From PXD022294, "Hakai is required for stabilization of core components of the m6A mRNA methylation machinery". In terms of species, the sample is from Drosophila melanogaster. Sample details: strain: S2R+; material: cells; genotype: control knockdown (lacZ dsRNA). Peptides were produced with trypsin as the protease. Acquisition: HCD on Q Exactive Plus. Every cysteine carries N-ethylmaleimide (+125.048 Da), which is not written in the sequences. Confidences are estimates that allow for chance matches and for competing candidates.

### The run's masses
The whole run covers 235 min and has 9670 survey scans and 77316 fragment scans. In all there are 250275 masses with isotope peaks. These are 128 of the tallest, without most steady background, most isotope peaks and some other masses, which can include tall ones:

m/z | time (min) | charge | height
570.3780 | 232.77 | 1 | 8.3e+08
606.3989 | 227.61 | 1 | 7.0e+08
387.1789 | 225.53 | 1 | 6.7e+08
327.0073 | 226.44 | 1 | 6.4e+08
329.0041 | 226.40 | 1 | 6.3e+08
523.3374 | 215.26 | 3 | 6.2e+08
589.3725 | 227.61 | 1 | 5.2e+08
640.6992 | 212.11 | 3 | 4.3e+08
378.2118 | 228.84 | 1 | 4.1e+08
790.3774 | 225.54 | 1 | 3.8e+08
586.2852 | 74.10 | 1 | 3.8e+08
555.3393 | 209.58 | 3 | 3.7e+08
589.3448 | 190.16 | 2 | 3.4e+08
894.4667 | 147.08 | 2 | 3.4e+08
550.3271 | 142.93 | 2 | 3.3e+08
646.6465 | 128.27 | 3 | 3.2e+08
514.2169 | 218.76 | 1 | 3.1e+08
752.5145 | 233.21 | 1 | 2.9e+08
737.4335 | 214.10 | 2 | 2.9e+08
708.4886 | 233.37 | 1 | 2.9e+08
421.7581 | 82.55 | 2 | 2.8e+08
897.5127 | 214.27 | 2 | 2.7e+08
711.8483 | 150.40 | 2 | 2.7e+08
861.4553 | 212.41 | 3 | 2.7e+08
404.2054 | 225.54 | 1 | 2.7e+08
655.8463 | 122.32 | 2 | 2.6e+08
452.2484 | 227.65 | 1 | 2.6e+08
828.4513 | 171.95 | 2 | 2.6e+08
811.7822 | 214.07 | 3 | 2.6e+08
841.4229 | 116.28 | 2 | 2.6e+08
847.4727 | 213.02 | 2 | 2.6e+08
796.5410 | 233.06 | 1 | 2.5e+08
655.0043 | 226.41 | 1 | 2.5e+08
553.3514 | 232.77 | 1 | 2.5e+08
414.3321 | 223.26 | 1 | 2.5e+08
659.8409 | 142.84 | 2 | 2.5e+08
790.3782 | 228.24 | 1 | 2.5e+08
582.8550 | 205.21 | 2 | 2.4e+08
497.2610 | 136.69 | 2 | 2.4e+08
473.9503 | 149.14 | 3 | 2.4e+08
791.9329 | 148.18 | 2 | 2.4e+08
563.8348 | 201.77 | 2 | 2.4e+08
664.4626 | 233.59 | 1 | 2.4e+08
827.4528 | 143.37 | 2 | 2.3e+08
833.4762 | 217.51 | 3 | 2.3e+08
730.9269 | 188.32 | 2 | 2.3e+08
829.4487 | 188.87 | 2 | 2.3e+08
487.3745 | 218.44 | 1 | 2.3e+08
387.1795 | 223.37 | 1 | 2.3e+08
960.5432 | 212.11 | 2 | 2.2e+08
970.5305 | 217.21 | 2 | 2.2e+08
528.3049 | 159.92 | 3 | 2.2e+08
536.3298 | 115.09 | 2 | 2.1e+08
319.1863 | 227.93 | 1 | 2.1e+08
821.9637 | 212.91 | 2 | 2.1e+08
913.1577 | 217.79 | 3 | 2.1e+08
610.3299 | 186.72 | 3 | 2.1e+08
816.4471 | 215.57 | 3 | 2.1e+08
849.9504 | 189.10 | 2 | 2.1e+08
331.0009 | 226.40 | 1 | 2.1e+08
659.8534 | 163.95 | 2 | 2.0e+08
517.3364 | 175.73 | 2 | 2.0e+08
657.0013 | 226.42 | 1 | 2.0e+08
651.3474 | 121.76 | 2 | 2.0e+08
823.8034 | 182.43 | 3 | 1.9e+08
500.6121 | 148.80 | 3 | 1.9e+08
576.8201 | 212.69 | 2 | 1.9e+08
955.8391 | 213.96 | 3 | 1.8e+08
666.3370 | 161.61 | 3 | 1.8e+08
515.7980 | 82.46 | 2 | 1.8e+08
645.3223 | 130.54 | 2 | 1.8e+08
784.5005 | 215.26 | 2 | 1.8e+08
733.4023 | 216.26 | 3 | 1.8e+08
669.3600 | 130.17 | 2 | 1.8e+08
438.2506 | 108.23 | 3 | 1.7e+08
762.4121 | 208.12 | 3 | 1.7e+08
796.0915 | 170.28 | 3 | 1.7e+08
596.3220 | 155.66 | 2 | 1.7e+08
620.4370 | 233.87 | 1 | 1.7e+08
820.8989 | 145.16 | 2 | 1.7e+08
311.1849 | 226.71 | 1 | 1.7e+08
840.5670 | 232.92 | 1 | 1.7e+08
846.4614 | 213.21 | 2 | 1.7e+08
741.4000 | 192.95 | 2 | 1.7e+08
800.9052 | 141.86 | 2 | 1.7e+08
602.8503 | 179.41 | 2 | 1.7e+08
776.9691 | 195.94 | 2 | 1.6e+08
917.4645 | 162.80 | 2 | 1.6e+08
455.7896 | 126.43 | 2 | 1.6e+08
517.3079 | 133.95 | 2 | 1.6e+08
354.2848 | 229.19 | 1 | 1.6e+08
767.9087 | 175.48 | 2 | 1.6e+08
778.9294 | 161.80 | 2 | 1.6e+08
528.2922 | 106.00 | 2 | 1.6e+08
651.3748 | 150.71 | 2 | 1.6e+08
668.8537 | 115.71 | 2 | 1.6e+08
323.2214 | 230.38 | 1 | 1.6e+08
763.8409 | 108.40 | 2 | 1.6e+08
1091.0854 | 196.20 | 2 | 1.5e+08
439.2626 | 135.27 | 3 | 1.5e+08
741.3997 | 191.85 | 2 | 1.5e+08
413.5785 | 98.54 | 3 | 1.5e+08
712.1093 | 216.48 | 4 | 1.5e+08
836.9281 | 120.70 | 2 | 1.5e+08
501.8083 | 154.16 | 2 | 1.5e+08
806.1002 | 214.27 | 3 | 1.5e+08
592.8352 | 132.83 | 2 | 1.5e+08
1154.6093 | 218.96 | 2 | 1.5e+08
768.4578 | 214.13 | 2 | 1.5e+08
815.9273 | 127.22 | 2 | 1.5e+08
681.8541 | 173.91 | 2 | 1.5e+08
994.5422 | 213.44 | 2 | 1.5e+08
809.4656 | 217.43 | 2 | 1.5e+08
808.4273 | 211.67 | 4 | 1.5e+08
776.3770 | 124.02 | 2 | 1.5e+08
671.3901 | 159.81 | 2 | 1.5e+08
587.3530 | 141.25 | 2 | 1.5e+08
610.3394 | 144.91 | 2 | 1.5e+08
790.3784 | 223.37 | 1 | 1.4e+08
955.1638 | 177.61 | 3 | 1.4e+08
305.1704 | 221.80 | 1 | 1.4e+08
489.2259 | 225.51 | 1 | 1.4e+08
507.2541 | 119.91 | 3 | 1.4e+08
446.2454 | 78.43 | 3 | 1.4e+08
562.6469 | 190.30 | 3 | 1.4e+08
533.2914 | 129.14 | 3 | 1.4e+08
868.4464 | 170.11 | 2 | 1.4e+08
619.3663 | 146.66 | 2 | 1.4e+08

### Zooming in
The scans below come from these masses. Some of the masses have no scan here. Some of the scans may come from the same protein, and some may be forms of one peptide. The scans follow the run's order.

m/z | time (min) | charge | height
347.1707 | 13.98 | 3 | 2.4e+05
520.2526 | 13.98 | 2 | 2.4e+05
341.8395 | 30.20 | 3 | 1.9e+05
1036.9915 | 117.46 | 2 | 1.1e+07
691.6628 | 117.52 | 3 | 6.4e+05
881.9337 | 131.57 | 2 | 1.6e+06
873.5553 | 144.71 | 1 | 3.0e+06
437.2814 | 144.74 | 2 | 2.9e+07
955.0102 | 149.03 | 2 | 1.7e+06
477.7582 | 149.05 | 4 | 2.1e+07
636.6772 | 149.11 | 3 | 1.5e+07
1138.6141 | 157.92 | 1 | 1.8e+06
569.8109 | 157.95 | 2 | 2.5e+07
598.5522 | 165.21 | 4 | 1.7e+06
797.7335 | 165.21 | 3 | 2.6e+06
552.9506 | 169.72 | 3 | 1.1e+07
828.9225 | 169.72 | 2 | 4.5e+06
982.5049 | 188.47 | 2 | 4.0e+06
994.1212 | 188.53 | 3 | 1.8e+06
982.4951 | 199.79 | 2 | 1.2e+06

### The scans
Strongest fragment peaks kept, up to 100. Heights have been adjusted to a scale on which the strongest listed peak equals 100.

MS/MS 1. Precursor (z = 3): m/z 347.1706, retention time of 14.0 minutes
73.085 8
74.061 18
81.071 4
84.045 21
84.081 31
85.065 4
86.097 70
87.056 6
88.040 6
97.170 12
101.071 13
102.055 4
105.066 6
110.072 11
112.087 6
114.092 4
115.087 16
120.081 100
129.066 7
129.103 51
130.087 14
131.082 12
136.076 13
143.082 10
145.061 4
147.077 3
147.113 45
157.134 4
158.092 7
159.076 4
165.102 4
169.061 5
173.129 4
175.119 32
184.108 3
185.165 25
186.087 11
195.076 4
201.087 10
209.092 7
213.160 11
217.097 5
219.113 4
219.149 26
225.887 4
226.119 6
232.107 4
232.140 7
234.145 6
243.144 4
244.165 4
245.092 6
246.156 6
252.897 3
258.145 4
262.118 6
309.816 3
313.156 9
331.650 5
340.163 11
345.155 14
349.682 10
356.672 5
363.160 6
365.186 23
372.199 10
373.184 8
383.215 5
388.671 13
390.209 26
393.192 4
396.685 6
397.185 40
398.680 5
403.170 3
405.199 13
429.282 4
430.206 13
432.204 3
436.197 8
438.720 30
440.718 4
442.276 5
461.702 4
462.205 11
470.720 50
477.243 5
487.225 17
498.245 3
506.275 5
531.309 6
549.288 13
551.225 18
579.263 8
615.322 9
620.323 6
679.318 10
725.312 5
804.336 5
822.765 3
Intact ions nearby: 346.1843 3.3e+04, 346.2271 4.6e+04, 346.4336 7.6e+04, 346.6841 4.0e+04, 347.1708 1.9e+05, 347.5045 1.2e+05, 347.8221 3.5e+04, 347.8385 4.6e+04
Labelled peaks:
| m/z | ion |
|---|---|
| 175.119 | y(1) +R |
| 436.197 | y(3) +NM(+15.99) |
| 551.225 | y(4) +D |
| 679.318 | y(5) +K |
| 340.163 | y(5) 2+ |
| 397.185 | y(6) 2+ +N |
| 470.720 | y(7) 2+ +F |
| 158.092 | y(1)-NH3 |
| 372.199 | y(3)-CH4SO |
| 487.225 | y(4)-CH4SO |
| 615.322 | y(5)-CH4SO |
| 331.650 | y(5)-NH3 2+ |
| 365.186 | y(6)-CH4SO 2+ |
| 388.671 | y(6)-NH3 2+ |
| 438.720 | y(7)-CH4SO 2+ |
| 462.205 | y(7)-NH3 2+ |
| 219.149 | a(2) |
| 84.081 | imm K-NH3 |
| 87.056 | imm N |
| 88.040 | imm D |
| 112.087 | imm R-NH3 |
| 120.081 | imm F |
Candidate: VFNKDNM(+15.99)R
P(correct): 99%

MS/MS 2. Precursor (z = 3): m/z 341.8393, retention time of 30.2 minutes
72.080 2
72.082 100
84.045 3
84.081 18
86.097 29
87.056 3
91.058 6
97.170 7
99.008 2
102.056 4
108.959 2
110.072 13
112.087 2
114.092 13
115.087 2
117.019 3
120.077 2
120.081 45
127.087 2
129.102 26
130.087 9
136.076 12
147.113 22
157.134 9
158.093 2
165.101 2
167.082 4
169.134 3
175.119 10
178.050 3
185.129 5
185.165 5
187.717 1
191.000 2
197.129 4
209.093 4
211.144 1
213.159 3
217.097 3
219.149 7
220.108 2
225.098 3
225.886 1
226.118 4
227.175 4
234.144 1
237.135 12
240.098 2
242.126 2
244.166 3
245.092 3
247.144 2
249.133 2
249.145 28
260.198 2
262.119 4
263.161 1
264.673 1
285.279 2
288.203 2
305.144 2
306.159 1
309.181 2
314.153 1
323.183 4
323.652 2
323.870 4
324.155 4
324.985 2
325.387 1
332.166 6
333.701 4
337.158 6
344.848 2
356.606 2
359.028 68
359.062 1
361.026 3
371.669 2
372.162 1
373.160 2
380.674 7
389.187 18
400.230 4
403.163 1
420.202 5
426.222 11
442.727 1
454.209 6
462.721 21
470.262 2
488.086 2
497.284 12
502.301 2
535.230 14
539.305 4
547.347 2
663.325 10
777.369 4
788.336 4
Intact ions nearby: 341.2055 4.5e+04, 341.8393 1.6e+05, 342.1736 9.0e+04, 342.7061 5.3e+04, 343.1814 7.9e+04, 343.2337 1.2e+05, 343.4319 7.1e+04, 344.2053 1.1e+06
Relative to scan 1, the neutral mass is about 15.99 Da lighter. The peaks in common include scan 1's y(1). Moved by the same mass, divided by the ion's charge: scan 1's y(3) to 420.202, y(4) to 535.230, y(5) to 663.325, y(5) 2+ to 332.166, y(6) 2+ to 389.187.
Labelled peaks:
| m/z | ion |
|---|---|
| 175.119 | y(1) +R |
| 306.159 | y(2) +M |
| 420.202 | y(3) +N |
| 535.230 | y(4) +D |
| 663.325 | y(5) +K |
| 332.166 | y(5) 2+ |
| 777.369 | y(6) +N |
| 389.187 | y(6) 2+ |
| 462.721 | y(7) 2+ +F |
| 247.144 | b(2) +VF |
| 158.093 | y(1)-NH3 |
| 323.652 | y(5)-NH3 2+ |
| 380.674 | y(6)-NH3 2+ |
| 454.209 | y(7)-NH3 2+ |
| 219.149 | a(2) |
| 72.082 | imm V |
| 84.081 | imm K-NH3 |
| 87.056 | imm N |
| 112.087 | imm R-NH3 |
| 120.081 | imm F |
Candidate: VFNKDNMR
P(correct): 99%

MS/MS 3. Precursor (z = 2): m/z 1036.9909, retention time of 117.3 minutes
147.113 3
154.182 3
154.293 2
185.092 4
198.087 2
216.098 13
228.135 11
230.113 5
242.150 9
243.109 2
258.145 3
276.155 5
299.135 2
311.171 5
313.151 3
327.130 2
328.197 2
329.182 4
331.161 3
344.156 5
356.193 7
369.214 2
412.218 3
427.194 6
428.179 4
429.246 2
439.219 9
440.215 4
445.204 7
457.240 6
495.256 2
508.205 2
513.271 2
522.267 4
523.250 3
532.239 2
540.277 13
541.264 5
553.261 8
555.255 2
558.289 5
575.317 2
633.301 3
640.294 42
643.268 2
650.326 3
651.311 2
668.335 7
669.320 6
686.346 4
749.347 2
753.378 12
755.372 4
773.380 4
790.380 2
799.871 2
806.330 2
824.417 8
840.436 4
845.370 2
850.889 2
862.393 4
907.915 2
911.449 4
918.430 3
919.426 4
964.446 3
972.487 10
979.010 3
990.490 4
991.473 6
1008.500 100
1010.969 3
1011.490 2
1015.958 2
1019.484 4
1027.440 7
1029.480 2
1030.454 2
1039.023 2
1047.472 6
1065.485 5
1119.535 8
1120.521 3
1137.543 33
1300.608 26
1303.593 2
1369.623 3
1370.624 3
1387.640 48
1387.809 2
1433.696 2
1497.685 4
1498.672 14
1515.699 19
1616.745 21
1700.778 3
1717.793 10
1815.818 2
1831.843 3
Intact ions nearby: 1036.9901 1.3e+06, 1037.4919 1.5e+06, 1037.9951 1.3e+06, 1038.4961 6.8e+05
Labelled peaks:
| m/z | ion |
|---|---|
| 147.113 | y(1) +K |
| 276.155 | y(2) +E |
| 439.219 | y(3) +Y |
| 553.261 | y(4) +N |
| 640.294 | y(5) +S |
| 753.378 | y(6) +I |
| 824.417 | y(7) +A |
| 911.449 | y(8) +S |
| 1008.500 | y(9) +P |
| 1137.543 | y(10) +E |
| 1300.608 | y(11) +Y |
| 1387.640 | y(12) +S |
| 1515.699 | y(13) +Q |
| 1616.745 | y(14) +T |
| 1717.793 | y(15) +T |
| 1831.843 | y(16) +N |
| 242.150 | b(3) +GAI |
| 356.193 | b(4) +N |
| 457.240 | b(5) +T |
| 558.289 | b(6) +T |
| 686.346 | b(7) +Q |
| 773.380 | b(8) +S |
| 1065.485 | b(10) +YE |
| 1433.696 | b(14) |
| 258.145 | y(2)-H2O |
| 990.490 | y(9)-H2O |
| 991.473 | y(9)-NH3 |
| 1119.535 | y(10)-H2O |
| 1120.521 | y(10)-NH3 |
| 1369.623 | y(12)-H2O |
| 1370.624 | y(12)-NH3 |
| 1497.685 | y(13)-H2O |
| 1498.672 | y(13)-NH3 |
| 749.347 | y(13)-H2O 2+ |
| 799.871 | y(14)-H2O 2+ |
| 1700.778 | y(15)-NH3 |
| 850.889 | y(15)-NH3 2+ |
| 907.915 | y(16)-NH3 2+ |
| 964.446 | y(17)-NH3 2+ |
| 440.215 | b(5)-NH3 |
| 540.277 | b(6)-H2O |
| 541.264 | b(6)-NH3 |
| 668.335 | b(7)-H2O |
| 669.320 | b(7)-NH3 |
| 755.372 | b(8)-H2O |
| 918.430 | b(9)-H2O |
| 1047.472 | b(10)-H2O |
| 1303.593 | b(13)-NH3 |
| 328.197 | a(4) |
| 429.246 | a(5) |
| 185.092 | int. PS |
| 198.087 | int. NT-H2O |
| 216.098 | int. NT |
| 228.135 | int. IN |
| 230.113 | int. TQ |
| 311.171 | int. INT-H2O |
| 313.151 | int. TTQ-H2O |
| 329.182 | int. INT |
| 331.161 | int. TTQ |
| 369.214 | int. PSAI |
| 445.204 | int. NTTQ |
| 508.205 | int. QSYE |
| 919.426 | b(9)-H2O isotope |
Candidate: GAINTTQSYEPSAISNYEK
P(correct): 99%

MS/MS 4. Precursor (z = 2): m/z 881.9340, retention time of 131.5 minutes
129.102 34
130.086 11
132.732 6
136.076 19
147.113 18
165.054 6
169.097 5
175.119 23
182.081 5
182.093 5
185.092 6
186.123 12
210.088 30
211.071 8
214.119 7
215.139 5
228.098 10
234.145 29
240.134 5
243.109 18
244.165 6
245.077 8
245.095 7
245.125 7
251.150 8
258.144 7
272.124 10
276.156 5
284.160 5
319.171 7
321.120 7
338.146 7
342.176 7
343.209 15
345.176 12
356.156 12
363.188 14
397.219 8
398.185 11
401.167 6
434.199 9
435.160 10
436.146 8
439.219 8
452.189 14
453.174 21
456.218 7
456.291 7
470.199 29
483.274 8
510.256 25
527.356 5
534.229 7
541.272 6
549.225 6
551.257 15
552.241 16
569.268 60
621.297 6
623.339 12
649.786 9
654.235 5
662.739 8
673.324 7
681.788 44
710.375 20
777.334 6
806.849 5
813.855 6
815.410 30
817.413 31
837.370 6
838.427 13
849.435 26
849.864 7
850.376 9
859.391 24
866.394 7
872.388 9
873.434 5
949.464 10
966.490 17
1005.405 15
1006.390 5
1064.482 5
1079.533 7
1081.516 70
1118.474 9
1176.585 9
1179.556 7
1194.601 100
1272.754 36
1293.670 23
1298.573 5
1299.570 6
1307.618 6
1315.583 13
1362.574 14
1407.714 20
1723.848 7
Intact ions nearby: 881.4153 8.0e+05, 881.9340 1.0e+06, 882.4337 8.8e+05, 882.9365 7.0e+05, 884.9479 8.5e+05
Labelled peaks: nothing assigned
Candidate: unidentified

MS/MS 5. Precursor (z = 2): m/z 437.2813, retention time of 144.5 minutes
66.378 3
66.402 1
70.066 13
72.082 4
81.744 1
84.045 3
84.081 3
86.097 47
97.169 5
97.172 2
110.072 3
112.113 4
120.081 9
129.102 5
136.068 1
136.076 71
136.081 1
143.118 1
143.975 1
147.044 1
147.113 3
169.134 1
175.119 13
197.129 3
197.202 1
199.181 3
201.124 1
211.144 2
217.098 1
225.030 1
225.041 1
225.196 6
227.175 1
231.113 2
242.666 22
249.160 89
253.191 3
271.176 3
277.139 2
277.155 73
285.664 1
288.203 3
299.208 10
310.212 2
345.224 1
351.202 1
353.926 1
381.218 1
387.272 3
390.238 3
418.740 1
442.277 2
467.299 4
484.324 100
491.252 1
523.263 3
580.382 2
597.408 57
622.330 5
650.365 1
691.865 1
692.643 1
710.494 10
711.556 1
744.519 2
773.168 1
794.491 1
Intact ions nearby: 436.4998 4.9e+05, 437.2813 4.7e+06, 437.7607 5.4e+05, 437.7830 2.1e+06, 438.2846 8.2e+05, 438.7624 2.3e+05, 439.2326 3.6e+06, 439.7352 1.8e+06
Labelled peaks:
| m/z | ion |
|---|---|
| 175.119 | y(1) +R |
| 288.203 | y(2) +I |
| 387.272 | y(3) +V |
| 484.324 | y(4) +P |
| 242.666 | y(4) 2+ |
| 597.408 | y(5) +L |
| 299.208 | y(5) 2+ |
| 710.494 | y(6) +L |
| 277.155 | b(2) +YL |
| 390.238 | b(3) +L |
| 271.176 | y(2)-NH3 |
| 467.299 | y(4)-NH3 |
| 580.382 | y(5)-NH3 |
| 249.160 | a(2) |
| 169.134 | int. PV-CO |
| 197.129 | int. PV |
| 199.181 | int. LL-CO |
| 211.144 | int. LP |
| 227.175 | int. LL |
| 310.212 | int. LPV |
| 70.066 | imm P |
| 72.082 | imm V |
| 86.097 | imm L/I |
| 136.076 | imm Y |
Candidate: YLLPVIR
P(correct): 99%

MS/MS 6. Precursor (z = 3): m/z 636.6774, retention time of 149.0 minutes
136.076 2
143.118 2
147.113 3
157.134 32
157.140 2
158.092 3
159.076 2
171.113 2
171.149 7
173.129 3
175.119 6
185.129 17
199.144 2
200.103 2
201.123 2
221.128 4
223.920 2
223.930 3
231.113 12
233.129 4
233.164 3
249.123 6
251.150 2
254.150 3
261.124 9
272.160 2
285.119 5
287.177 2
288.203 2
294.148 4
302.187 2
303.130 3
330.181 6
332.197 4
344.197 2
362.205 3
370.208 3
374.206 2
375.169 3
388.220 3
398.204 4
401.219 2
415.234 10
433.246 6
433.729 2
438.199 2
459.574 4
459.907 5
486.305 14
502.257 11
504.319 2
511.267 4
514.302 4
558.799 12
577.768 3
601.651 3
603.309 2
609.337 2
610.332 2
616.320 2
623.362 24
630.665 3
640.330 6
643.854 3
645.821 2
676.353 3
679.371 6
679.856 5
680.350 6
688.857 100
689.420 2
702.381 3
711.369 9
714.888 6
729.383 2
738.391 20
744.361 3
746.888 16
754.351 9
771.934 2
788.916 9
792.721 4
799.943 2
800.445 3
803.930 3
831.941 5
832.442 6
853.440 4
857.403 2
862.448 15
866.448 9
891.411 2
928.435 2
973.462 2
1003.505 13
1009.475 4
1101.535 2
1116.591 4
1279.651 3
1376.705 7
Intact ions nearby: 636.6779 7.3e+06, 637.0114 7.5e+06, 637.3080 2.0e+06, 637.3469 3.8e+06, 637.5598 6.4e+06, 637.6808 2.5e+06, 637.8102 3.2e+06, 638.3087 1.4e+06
Labelled peaks:
| m/z | ion |
|---|---|
| 175.119 | y(1) +R |
| 288.203 | y(2) +L |
| 486.305 | y(4) +PT |
| 623.362 | y(5) +H |
| 738.391 | y(6) +D |
| 866.448 | y(7) +Q |
| 433.729 | y(7) 2+ |
| 1003.505 | y(8) +H |
| 502.257 | y(8) 2+ |
| 1116.591 | y(9) +L |
| 558.799 | y(9) 2+ |
| 1279.651 | y(10) +Y |
| 640.330 | y(10) 2+ |
| 1376.705 | y(11) +P |
| 688.857 | y(11) 2+ |
| 788.916 | y(13) 2+ +TV |
| 862.448 | y(14) 2+ +F |
| 185.129 | b(2) +AL |
| 332.197 | b(3) +F |
| 433.246 | b(4) +T |
| 158.092 | y(1)-NH3 |
| 679.856 | y(11)-H2O 2+ |
| 680.350 | y(11)-NH3 2+ |
| 729.383 | y(12)-H2O 2+ |
| 853.440 | y(14)-H2O 2+ |
| 415.234 | b(4)-H2O |
| 514.302 | b(5)-H2O |
| 157.134 | a(2) |
| 173.129 | int. TV-CO |
| 201.123 | int. TV |
| 221.128 | int. FT-CO |
| 231.113 | int. FT-H2O |
| 233.129 | int. PY-CO |
| 249.123 | int. FT |
| 251.150 | int. LH |
| 261.124 | int. PY |
| 344.197 | int. LFT-H2O |
| 362.205 | int. LFT |
| 374.206 | int. PYL |
| 511.267 | int. PYLH |
| 754.351 | int. PYLHQD |
| 136.076 | imm Y |
Candidate: ALFTVPYLHQDHPTLR
P(correct): 99%

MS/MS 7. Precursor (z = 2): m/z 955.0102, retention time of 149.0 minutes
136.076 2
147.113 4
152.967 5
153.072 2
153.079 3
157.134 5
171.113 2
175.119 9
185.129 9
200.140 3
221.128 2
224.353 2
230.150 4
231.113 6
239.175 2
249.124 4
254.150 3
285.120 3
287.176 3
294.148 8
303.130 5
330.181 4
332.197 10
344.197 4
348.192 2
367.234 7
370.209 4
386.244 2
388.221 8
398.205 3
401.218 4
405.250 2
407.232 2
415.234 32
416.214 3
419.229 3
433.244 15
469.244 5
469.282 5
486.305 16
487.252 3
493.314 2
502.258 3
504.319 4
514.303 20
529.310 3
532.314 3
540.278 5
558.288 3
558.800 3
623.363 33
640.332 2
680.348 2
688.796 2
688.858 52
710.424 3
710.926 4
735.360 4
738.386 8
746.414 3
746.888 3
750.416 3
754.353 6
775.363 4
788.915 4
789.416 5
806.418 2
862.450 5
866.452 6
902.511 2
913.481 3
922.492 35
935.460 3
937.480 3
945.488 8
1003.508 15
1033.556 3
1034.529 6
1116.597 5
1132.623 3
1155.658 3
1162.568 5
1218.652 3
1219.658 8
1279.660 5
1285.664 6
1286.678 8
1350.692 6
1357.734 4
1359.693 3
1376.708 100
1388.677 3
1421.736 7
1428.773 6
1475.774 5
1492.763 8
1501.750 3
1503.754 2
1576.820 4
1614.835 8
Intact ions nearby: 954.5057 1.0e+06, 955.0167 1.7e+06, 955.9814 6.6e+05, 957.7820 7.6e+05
Labelled peaks:
| m/z | ion |
|---|---|
| 175.119 | y(1) +R |
| 486.305 | y(4) +PTL |
| 623.363 | y(5) +H |
| 738.386 | y(6) +D |
| 866.452 | y(7) +Q |
| 1003.508 | y(8) +H |
| 502.258 | y(8) 2+ |
| 1116.597 | y(9) +L |
| 558.800 | y(9) 2+ |
| 1279.660 | y(10) +Y |
| 640.332 | y(10) 2+ |
| 1376.708 | y(11) +P |
| 688.858 | y(11) 2+ |
| 1475.774 | y(12) +V |
| 1576.820 | y(13) +T |
| 788.915 | y(13) 2+ |
| 862.450 | y(14) 2+ +F |
| 185.129 | b(2) +AL |
| 332.197 | b(3) +F |
| 433.244 | b(4) +T |
| 532.314 | b(5) +V |
| 1285.664 | b(11) |
| 469.282 | y(4)-NH3 |
| 1359.693 | y(11)-NH3 |
| 680.348 | y(11)-NH3 2+ |
| 415.234 | b(4)-H2O |
| 514.303 | b(5)-H2O |
| 1501.750 | b(13)-H2O |
| 157.134 | a(2) |
| 405.250 | a(4) |
| 504.319 | a(5) |
| 221.128 | int. FT-CO |
| 231.113 | int. FT-H2O |
| 249.124 | int. FT |
| 330.181 | int. FTV-H2O |
| 348.192 | int. FTV |
| 754.353 | int. PYLHQD |
| 136.076 | imm Y |
| 789.416 | y(13) 2+ isotope |
| 1286.678 | b(11) isotope |
Candidate: ALFTVPYLHQDHPTLR as its M+1 isotope
P(correct): 99%

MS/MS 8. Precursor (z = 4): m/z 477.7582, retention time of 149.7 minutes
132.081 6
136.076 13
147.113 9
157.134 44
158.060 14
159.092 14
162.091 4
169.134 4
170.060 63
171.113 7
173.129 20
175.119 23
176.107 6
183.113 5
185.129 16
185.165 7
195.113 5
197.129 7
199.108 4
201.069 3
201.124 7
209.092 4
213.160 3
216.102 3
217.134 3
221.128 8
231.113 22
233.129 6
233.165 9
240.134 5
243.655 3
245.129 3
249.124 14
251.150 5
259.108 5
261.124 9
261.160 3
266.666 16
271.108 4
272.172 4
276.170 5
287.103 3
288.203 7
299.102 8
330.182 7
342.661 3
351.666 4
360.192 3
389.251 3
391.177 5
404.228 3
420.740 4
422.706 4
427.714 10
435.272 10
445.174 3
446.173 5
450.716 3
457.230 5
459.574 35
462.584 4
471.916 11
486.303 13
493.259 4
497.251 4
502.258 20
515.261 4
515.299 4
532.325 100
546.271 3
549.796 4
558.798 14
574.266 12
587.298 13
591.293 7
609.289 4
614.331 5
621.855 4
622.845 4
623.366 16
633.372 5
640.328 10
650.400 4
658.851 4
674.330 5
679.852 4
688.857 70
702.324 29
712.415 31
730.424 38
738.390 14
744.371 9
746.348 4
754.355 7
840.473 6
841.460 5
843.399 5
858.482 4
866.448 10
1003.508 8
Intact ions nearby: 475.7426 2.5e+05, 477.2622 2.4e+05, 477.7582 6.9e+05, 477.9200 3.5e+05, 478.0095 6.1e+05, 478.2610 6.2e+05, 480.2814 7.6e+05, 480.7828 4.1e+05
Same neutral mass as scan 6, at another charge. Recurring here: scan 6's y(5), y(6), y(7), y(8), y(8) 2+, y(9) 2+, y(10) 2+ and y(11) 2+.
Labelled peaks:
| m/z | ion |
|---|---|
| 175.119 | y(1) +R |
| 288.203 | y(2) +L |
| 389.251 | y(3) +T |
| 486.303 | y(4) +P |
| 243.655 | y(4) 2+ |
| 623.366 | y(5) +H |
| 738.390 | y(6) +D |
| 866.448 | y(7) +Q |
| 1003.508 | y(8) +H |
| 502.258 | y(8) 2+ |
| 558.798 | y(9) 2+ +L |
| 640.328 | y(10) 2+ +Y |
| 688.857 | y(11) 2+ +P |
| 459.574 | y(11) 3+ |
| 185.129 | b(2) +AL |
| 549.796 | y(9)-H2O 2+ |
| 679.852 | y(11)-H2O 2+ |
| 157.134 | a(2) |
| 360.192 | int. VPY |
| 754.355 | int. PYLHQD |
| 136.076 | imm Y |
Candidate: ALFTVPYLHQDHPTLR
P(correct): 99%

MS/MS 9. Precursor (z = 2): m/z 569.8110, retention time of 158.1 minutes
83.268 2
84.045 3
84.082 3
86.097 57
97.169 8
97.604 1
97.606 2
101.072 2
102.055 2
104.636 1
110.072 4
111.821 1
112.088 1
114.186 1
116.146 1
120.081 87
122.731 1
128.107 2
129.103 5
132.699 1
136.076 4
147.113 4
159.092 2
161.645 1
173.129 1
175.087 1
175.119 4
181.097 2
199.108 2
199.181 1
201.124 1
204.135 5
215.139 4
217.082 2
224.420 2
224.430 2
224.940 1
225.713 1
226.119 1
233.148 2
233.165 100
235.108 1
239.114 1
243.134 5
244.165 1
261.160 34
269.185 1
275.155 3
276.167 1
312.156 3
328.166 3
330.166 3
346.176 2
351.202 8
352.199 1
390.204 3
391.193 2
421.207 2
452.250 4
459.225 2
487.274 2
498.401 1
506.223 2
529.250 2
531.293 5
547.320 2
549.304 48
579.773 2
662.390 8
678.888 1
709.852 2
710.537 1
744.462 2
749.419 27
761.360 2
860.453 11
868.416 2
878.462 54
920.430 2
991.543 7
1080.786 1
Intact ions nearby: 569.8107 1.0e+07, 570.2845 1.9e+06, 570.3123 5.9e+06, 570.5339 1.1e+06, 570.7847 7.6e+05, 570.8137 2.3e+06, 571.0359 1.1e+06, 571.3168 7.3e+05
Labelled peaks:
| m/z | ion |
|---|---|
| 147.113 | y(1) +K |
| 204.135 | y(2) +G |
| 351.202 | y(3) +F |
| 452.250 | y(4) +T |
| 549.304 | y(5) +P |
| 275.155 | y(5) 2+ |
| 662.390 | y(6) +L |
| 749.419 | y(7) +S |
| 878.462 | y(8) +E |
| 991.543 | y(9) +L |
| 261.160 | b(2) +FL |
| 390.204 | b(3) +E |
| 129.103 | y(1)-H2O |
| 531.293 | y(5)-H2O |
| 860.453 | y(8)-H2O |
| 487.274 | y(9)-H2O 2+ |
| 459.225 | b(4)-H2O |
| 233.165 | a(2) |
| 173.129 | int. SL-CO |
| 181.097 | int. PT-H2O |
| 199.108 | int. PT |
| 201.124 | int. SL |
| 215.139 | int. LE-CO |
| 217.082 | int. ES |
| 243.134 | int. LE |
| 312.156 | int. LES-H2O |
| 328.166 | int. PTF-H2O |
| 330.166 | int. LES |
| 346.176 | int. PTF |
| 84.045 | imm E-H2O |
| 84.082 | imm K-NH3 |
| 86.097 | imm L/I |
| 102.055 | imm E |
| 120.081 | imm F |
Candidate: FLESLPTFGK
P(correct): 99%

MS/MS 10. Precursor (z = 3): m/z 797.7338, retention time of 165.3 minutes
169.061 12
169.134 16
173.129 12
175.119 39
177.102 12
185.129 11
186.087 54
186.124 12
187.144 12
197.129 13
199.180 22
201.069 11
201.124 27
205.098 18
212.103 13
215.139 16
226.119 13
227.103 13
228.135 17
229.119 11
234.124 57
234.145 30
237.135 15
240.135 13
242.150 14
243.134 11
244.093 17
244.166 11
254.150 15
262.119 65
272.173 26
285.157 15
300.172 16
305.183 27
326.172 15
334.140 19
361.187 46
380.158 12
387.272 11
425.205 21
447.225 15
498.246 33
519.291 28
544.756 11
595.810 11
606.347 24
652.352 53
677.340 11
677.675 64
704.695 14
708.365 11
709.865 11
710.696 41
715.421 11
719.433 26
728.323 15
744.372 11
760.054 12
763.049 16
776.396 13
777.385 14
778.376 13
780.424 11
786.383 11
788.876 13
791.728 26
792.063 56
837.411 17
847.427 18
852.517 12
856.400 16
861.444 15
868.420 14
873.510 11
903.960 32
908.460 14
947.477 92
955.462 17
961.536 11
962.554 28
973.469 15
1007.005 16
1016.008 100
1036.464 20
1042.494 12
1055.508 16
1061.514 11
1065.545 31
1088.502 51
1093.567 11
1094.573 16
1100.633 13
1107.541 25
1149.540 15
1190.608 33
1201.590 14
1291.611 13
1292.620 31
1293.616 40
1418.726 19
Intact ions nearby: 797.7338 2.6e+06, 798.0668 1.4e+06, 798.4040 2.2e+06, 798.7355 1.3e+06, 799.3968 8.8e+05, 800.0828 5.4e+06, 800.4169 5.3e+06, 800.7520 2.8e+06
Labelled peaks:
| m/z | ion |
|---|---|
| 234.145 | y(2) +SK |
| 305.183 | y(3) +A |
| 606.347 | y(6) +STI |
| 719.433 | y(7) +L |
| 962.554 | y(9) +DK |
| 1190.608 | y(10) +C |
| 595.810 | y(10) 2+ |
| 652.352 | y(11) 2+ +I |
| 1418.726 | y(12) +D |
| 709.865 | y(12) 2+ |
| 903.960 | y(16) 2+ |
| 947.477 | y(17) 2+ +S |
| 1016.008 | y(18) 2+ +H |
| 677.675 | y(18) 3+ |
| 1065.545 | y(19) 2+ +V |
| 710.696 | y(19) 3+ |
| 262.119 | b(2) +NF |
| 361.187 | b(3) +V |
| 498.246 | b(4) +H |
| 973.469 | b(9) |
| 1088.502 | b(10) +D |
| 544.756 | b(10) 2+ |
| 1201.590 | b(11) +I |
| 201.124 | y(4)-NH3 2+ |
| 1007.005 | y(18)-H2O 2+ |
| 856.400 | b(8)-H2O |
| 955.462 | b(9)-H2O |
| 234.124 | a(2) |
| 791.728 | precursor-H2O 3+ |
| 792.063 | precursor-NH3 3+ |
| 185.129 | int. IA |
| 187.144 | int. TI-CO |
| 197.129 | int. TI-H2O |
| 215.139 | int. TI |
| 229.119 | int. DI |
| 237.135 | int. VH |
Candidate: NFVHSTSTVDICDKLSTIASK
P(correct): 99%
Likely co-fragmented peptide: GFELIQEDTEWTK (2+, m/z 798.38): b(2) 205.098, b(3) 334.140, b(4) 447.225, y(8) 1036.464, y(9) 1149.540

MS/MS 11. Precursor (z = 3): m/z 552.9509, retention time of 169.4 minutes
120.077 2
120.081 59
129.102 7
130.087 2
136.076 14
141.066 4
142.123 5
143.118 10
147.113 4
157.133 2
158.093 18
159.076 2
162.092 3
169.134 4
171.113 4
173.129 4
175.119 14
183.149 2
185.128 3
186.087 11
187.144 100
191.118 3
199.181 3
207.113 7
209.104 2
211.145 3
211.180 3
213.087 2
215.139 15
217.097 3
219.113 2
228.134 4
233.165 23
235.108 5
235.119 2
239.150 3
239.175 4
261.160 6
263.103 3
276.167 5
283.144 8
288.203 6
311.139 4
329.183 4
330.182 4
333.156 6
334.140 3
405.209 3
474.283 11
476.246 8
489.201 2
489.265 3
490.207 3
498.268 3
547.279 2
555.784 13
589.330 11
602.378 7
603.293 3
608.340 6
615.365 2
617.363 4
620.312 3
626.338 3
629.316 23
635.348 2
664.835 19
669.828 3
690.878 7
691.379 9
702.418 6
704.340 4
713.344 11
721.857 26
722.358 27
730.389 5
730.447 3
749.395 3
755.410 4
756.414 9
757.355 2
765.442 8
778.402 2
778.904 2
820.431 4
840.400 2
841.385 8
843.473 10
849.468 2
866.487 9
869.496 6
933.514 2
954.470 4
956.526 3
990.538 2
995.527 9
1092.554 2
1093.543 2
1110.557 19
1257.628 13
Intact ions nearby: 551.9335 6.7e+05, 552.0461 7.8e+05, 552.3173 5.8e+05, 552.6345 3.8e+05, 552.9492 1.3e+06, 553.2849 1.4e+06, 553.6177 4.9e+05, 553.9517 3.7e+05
Labelled peaks:
| m/z | ion |
|---|---|
| 175.119 | y(1) +R |
| 288.203 | y(2) +L |
| 474.283 | y(3) +W |
| 602.378 | y(4) +K |
| 765.442 | y(5) +Y |
| 866.487 | y(6) +T |
| 995.527 | y(7) +E |
| 498.268 | y(7) 2+ |
| 1110.557 | y(8) +D |
| 555.784 | y(8) 2+ |
| 1257.628 | y(9) +F |
| 629.316 | y(9) 2+ |
| 664.835 | y(10) 2+ +A |
| 721.857 | y(11) 2+ +N |
| 778.402 | y(12) 2+ +L |
| 215.139 | b(2) +TL |
| 329.183 | b(3) +N |
| 158.093 | y(1)-NH3 |
| 849.468 | y(6)-NH3 |
| 489.265 | y(7)-H2O 2+ |
| 1092.554 | y(8)-H2O |
| 620.312 | y(9)-H2O 2+ |
| 713.344 | y(11)-NH3 2+ |
| 187.144 | a(2) |
| 186.087 | int. NA |
| 191.118 | int. AF-CO |
| 219.113 | int. AF |
| 228.134 | int. LN |
| 235.108 | int. FD-CO |
| 263.103 | int. FD |
| 333.156 | int. NAF |
| 334.140 | int. AFD |
| 120.081 | imm F |
| 136.076 | imm Y |
| 722.358 | y(11) 2+ isotope |
| 778.904 | y(12) 2+ isotope |
Candidate: TLNAFDETYKWLR
P(correct): 99%

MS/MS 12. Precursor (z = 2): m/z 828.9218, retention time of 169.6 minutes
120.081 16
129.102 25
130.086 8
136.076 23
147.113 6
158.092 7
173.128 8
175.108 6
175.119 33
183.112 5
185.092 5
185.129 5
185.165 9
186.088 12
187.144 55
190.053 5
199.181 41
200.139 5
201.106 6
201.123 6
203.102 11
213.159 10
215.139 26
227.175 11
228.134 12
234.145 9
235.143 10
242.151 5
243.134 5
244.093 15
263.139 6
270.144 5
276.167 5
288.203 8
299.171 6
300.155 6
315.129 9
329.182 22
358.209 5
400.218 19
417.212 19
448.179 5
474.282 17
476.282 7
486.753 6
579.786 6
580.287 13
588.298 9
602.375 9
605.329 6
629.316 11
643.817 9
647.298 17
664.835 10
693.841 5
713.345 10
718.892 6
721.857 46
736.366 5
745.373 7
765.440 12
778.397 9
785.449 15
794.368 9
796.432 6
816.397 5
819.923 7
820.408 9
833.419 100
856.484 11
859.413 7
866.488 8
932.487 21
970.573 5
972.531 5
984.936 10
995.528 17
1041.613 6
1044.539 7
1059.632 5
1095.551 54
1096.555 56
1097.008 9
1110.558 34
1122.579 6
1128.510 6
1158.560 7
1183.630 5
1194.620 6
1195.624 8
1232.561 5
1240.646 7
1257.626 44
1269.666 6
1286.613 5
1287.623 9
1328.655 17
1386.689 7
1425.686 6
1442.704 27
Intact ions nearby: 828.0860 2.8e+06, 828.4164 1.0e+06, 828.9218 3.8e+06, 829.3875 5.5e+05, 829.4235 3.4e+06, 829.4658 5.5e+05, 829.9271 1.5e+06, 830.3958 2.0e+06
Same neutral mass as scan 11, in a different charge state and at about the same time. Recurring here: scan 11's y(6), y(7), y(8), y(9), y(9) 2+, y(10) 2+, y(11) 2+ and y(12) 2+.
Labelled peaks:
| m/z | ion |
|---|---|
| 175.119 | y(1) +R |
| 288.203 | y(2) +L |
| 474.282 | y(3) +W |
| 602.375 | y(4) +K |
| 765.440 | y(5) +Y |
| 866.488 | y(6) +T |
| 995.528 | y(7) +E |
| 1110.558 | y(8) +D |
| 1257.626 | y(9) +F |
| 629.316 | y(9) 2+ |
| 1328.655 | y(10) +A |
| 664.835 | y(10) 2+ |
| 1442.704 | y(11) +N |
| 721.857 | y(11) 2+ |
| 778.397 | y(12) 2+ +L |
| 215.139 | b(2) +TL |
| 329.182 | b(3) +N |
| 400.218 | b(4) +A |
| 158.092 | y(1)-NH3 |
| 1425.686 | y(11)-NH3 |
| 713.345 | y(11)-NH3 2+ |
| 187.144 | a(2) |
| 819.923 | precursor-H2O 2+ |
| 820.408 | precursor-NH3 2+ |
| 299.171 | int. LNA |
| 448.179 | int. NAFD |
| 120.081 | imm F |
| 136.076 | imm Y |
Candidate: TLNAFDETYKWLR
P(correct): 99%

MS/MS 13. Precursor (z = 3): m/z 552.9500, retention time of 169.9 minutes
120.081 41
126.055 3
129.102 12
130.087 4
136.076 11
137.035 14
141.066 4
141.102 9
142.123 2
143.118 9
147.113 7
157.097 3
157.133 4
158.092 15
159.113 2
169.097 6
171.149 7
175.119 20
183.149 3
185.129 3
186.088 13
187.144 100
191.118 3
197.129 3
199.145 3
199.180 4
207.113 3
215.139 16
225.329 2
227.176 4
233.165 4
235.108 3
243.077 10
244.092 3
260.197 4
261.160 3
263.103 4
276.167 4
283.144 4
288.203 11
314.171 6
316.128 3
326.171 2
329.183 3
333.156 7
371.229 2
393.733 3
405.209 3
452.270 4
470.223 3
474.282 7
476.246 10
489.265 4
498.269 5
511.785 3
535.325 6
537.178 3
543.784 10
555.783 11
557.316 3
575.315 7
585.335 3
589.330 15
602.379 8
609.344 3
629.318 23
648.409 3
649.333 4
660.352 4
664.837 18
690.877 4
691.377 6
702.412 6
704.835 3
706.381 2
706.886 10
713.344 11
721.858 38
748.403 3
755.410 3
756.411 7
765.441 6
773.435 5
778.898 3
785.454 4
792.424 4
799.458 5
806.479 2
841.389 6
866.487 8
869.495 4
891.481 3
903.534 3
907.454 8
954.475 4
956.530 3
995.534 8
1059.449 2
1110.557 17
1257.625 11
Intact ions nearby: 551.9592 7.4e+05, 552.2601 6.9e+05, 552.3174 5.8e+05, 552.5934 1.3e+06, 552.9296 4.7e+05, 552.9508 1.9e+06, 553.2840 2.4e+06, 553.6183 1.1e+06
The same neutral mass as scan 12, in a different charge state and at about the same time. Recurring here: scan 12's y(5), y(6), y(7), y(8), y(9), y(9) 2+, y(10) 2+ and y(11) 2+.
Labelled peaks:
| m/z | ion |
|---|---|
| 175.119 | y(1) +R |
| 288.203 | y(2) +L |
| 474.282 | y(3) +W |
| 602.379 | y(4) +K |
| 765.441 | y(5) +Y |
| 866.487 | y(6) +T |
| 995.534 | y(7) +E |
| 498.269 | y(7) 2+ |
| 1110.557 | y(8) +D |
| 555.783 | y(8) 2+ |
| 1257.625 | y(9) +F |
| 629.318 | y(9) 2+ |
| 664.837 | y(10) 2+ +A |
| 721.858 | y(11) 2+ +N |
| 215.139 | b(2) +TL |
| 329.183 | b(3) +N |
| 158.092 | y(1)-NH3 |
| 489.265 | y(7)-H2O 2+ |
| 713.344 | y(11)-NH3 2+ |
| 197.129 | b(2)-H2O |
| 187.144 | a(2) |
| 186.088 | int. NA |
| 235.108 | int. FD-CO |
| 263.103 | int. FD |
| 333.156 | int. NAF |
| 120.081 | imm F |
| 136.076 | imm Y |
Candidate: TLNAFDETYKWLR
P(correct): 99%

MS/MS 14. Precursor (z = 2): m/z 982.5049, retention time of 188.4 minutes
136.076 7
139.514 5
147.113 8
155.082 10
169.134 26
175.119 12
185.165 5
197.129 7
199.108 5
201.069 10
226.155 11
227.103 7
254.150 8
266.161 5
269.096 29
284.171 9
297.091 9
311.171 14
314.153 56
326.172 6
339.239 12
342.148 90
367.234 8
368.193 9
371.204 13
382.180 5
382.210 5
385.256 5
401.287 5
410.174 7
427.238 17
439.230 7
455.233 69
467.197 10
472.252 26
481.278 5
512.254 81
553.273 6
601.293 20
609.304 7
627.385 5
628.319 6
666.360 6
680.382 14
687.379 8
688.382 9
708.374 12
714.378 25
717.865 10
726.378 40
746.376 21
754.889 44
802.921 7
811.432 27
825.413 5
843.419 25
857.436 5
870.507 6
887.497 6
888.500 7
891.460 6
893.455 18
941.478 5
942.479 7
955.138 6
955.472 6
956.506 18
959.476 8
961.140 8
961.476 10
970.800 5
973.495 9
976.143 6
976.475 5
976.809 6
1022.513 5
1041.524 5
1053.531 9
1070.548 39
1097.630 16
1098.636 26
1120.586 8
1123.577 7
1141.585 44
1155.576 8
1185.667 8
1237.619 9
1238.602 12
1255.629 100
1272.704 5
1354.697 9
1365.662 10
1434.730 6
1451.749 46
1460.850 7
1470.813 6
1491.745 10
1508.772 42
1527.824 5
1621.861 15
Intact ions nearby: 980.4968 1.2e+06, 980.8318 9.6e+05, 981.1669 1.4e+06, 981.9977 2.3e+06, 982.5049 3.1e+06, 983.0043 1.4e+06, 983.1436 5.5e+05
Labelled peaks:
| m/z | ion |
|---|---|
| 147.113 | y(1) +K |
| 284.171 | y(2) +H |
| 371.204 | y(3) +S |
| 472.252 | y(4) +T |
| 601.293 | y(5) +E |
| 714.378 | y(6) +L |
| 843.419 | y(7) +E |
| 956.506 | y(8) +L |
| 1070.548 | y(9) +N |
| 1141.585 | y(10) +A |
| 1255.629 | y(11) +N |
| 628.319 | y(11) 2+ |
| 1354.697 | y(12) +V |
| 1451.749 | y(13) +P |
| 726.378 | y(13) 2+ |
| 1508.772 | y(14) +G |
| 754.889 | y(14) 2+ |
| 1621.861 | y(15) +L |
| 811.432 | y(15) 2+ |
| 342.148 | b(2) +CI |
| 455.233 | b(3) +L |
| 512.254 | b(4) +G |
| 609.304 | b(5) +P |
| 708.374 | b(6) +V |
| 893.455 | b(8) +NA |
| 1120.586 | b(10) +NL |
| 1491.745 | b(13) +ELE |
| 266.161 | y(2)-H2O |
| 825.413 | y(7)-H2O |
| 1053.531 | y(9)-NH3 |
| 1123.577 | y(10)-H2O |
| 1237.619 | y(11)-H2O |
| 1238.602 | y(11)-NH3 |
| 1434.730 | y(13)-NH3 |
| 717.865 | y(13)-NH3 2+ |
| 746.376 | y(14)-NH3 2+ |
| 802.921 | y(15)-NH3 2+ |
| 201.069 | a(1) |
| 314.153 | a(2) |
| 427.238 | a(3) |
| 680.382 | a(6) |
| 973.495 | precursor-NH3 2+ |
| 155.082 | int. GP |
| 169.134 | int. PV-CO |
| 197.129 | int. PV |
| 254.150 | int. GPV |
| 311.171 | int. PVN |
| 367.234 | int. LGPV |
| 368.193 | int. GPVN |
| 382.210 | int. PVNA |
Candidate: CILGPVNANLELETSHK as its M+1 isotope
P(correct): 99%

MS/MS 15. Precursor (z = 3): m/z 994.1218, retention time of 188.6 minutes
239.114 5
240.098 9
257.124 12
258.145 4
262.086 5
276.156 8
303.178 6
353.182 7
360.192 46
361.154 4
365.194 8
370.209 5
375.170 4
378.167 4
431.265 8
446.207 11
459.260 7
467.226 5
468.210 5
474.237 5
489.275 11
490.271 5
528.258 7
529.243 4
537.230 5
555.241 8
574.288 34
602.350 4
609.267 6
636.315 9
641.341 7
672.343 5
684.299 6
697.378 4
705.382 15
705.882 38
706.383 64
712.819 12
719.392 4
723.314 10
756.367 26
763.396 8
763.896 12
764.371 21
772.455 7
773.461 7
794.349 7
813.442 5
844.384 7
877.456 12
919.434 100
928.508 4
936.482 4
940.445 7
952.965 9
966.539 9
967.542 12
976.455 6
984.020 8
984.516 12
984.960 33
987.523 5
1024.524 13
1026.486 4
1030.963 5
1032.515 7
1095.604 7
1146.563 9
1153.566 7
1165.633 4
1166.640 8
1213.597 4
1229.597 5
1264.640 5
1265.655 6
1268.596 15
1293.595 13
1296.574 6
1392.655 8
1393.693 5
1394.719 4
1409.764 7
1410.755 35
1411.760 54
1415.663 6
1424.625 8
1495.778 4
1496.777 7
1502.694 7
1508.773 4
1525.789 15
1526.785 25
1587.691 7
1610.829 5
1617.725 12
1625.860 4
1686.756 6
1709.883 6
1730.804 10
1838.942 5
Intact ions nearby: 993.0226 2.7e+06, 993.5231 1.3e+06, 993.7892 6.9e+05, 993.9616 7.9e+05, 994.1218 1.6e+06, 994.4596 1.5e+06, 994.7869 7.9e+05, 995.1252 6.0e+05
Labelled peaks:
| m/z | ion |
|---|---|
| 446.207 | y(3) +CAK |
| 609.267 | y(4) +Y |
| 723.314 | y(5) +N |
| 919.434 | y(7) +PV |
| 1032.515 | y(8) +I |
| 1146.563 | y(9) +N |
| 1293.595 | y(10) +M(+15.99) |
| 1392.655 | y(11) +V |
| 365.194 | b(3) +NIH |
| 528.258 | b(4) +Y |
| 641.341 | b(5) +L |
| 756.367 | b(6) +D |
| 940.445 | b(8) +PS |
| 1296.574 | b(10) +CQ |
| 1424.625 | b(11) +Q |
| 712.819 | b(11) 2+ |
| 1587.691 | b(12) +Y |
| 794.349 | b(12) 2+ |
| 1686.756 | b(13) +V |
| 1030.963 | b(16) 2+ +M(+15.99)NI |
| 1229.597 | y(10)-CH4SO |
| 361.154 | int. VM(+15.99)N |
| 375.170 | int. M(+15.99)NI |
| 474.237 | int. VM(+15.99)NI |
| 529.243 | int. HYLD |
Candidate: NIHYLDPSCQQYVM(+15.99)NIPVNYCAK as its M+1 isotope
P(correct): 99%

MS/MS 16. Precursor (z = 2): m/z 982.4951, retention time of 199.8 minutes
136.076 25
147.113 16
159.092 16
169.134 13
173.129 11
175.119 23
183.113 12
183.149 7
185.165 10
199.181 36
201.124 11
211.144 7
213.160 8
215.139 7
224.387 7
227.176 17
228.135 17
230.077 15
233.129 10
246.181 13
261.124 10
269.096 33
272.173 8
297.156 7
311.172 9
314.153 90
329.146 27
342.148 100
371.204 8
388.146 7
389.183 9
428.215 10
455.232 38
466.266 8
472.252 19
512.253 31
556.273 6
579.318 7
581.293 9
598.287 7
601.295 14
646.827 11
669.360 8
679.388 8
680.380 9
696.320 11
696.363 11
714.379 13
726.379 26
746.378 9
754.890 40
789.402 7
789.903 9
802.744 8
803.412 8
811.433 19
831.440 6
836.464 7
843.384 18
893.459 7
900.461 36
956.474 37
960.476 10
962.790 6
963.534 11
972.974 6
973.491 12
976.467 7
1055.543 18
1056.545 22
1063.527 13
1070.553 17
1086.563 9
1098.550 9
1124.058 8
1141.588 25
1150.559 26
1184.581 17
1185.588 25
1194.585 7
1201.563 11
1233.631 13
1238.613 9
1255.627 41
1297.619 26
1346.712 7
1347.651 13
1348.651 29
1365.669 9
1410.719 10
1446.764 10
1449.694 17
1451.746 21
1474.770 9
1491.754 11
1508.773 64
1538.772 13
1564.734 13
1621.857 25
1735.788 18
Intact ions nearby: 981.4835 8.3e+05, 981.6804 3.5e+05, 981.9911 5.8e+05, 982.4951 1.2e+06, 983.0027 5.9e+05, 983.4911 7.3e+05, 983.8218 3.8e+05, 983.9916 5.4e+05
Labelled peaks:
| m/z | ion |
|---|---|
| 147.113 | y(1) +K |
| 371.204 | y(3) +SH |
| 472.252 | y(4) +T |
| 601.295 | y(5) +E |
| 714.379 | y(6) +L |
| 1070.553 | y(9) +NLE |
| 1141.588 | y(10) +A |
| 1255.627 | y(11) +N |
| 1451.746 | y(13) +PV |
| 726.379 | y(13) 2+ |
| 1508.773 | y(14) +G |
| 754.890 | y(14) 2+ |
| 1621.857 | y(15) +L |
| 811.433 | y(15) 2+ |
| 342.148 | b(2) +CI |
| 455.232 | b(3) +L |
| 512.253 | b(4) +G |
| 893.459 | b(8) |
| 1491.754 | b(13) |
| 696.363 | y(6)-H2O |
| 1238.613 | y(11)-NH3 |
| 746.378 | y(14)-NH3 2+ |
| 314.153 | a(2) |
| 973.491 | precursor-NH3 2+ |
| 199.181 | int. IL-CO |
| 227.176 | int. IL |
| 228.135 | int. NL |
| 311.172 | int. PVN |
| 428.215 | int. ANLE |
Candidate: CILGPVNANLELETSHK as its M+1 isotope
P(correct): 90%

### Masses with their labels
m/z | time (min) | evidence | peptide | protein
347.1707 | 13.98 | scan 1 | VFNKDNM(+15.99)R | CG3107
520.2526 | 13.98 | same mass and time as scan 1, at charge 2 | VFNKDNM(+15.99)R | CG3107
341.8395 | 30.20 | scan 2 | VFNKDNMR | CG3107
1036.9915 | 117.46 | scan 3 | GAINTTQSYEPSAISNYEK | CG3107
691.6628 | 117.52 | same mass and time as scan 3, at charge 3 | GAINTTQSYEPSAISNYEK | CG3107
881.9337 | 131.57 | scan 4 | unknown | -
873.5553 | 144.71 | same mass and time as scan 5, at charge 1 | YLLPVIR | CG3107
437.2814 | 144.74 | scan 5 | YLLPVIR | CG3107
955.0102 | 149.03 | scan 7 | ALFTVPYLHQDHPTLR as its M+1 isotope | CG3107
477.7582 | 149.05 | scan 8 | ALFTVPYLHQDHPTLR | CG3107
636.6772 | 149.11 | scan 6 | ALFTVPYLHQDHPTLR | CG3107
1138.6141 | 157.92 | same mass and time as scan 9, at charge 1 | FLESLPTFGK | CG3107
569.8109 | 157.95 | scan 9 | FLESLPTFGK | CG3107
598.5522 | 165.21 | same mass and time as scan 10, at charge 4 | NFVHSTSTVDICDKLSTIASK | CG3107
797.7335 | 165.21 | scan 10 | NFVHSTSTVDICDKLSTIASK | CG3107
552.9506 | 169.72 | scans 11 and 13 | TLNAFDETYKWLR | CG3107
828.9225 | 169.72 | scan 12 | TLNAFDETYKWLR | CG3107
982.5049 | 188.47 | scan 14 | CILGPVNANLELETSHK as its M+1 isotope | CG3107
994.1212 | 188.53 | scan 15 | NIHYLDPSCQQYVM(+15.99)NIPVNYCAK as its M+1 isotope | CG3107
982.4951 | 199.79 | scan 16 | CILGPVNANLELETSHK as its M+1 isotope | CG3107

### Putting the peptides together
- Scans 1, 2, 3, 5, 6, 7, 8, 9, 10, 11, 12, 13, 14, 15 and 16: 9 peptides of Presequence protease, mitochondrial (CG3107, Q9V9E3). These scans cover residues 775-832, 838-876, 886-892, 923-935 and 1013-1029 of its 1034 residues.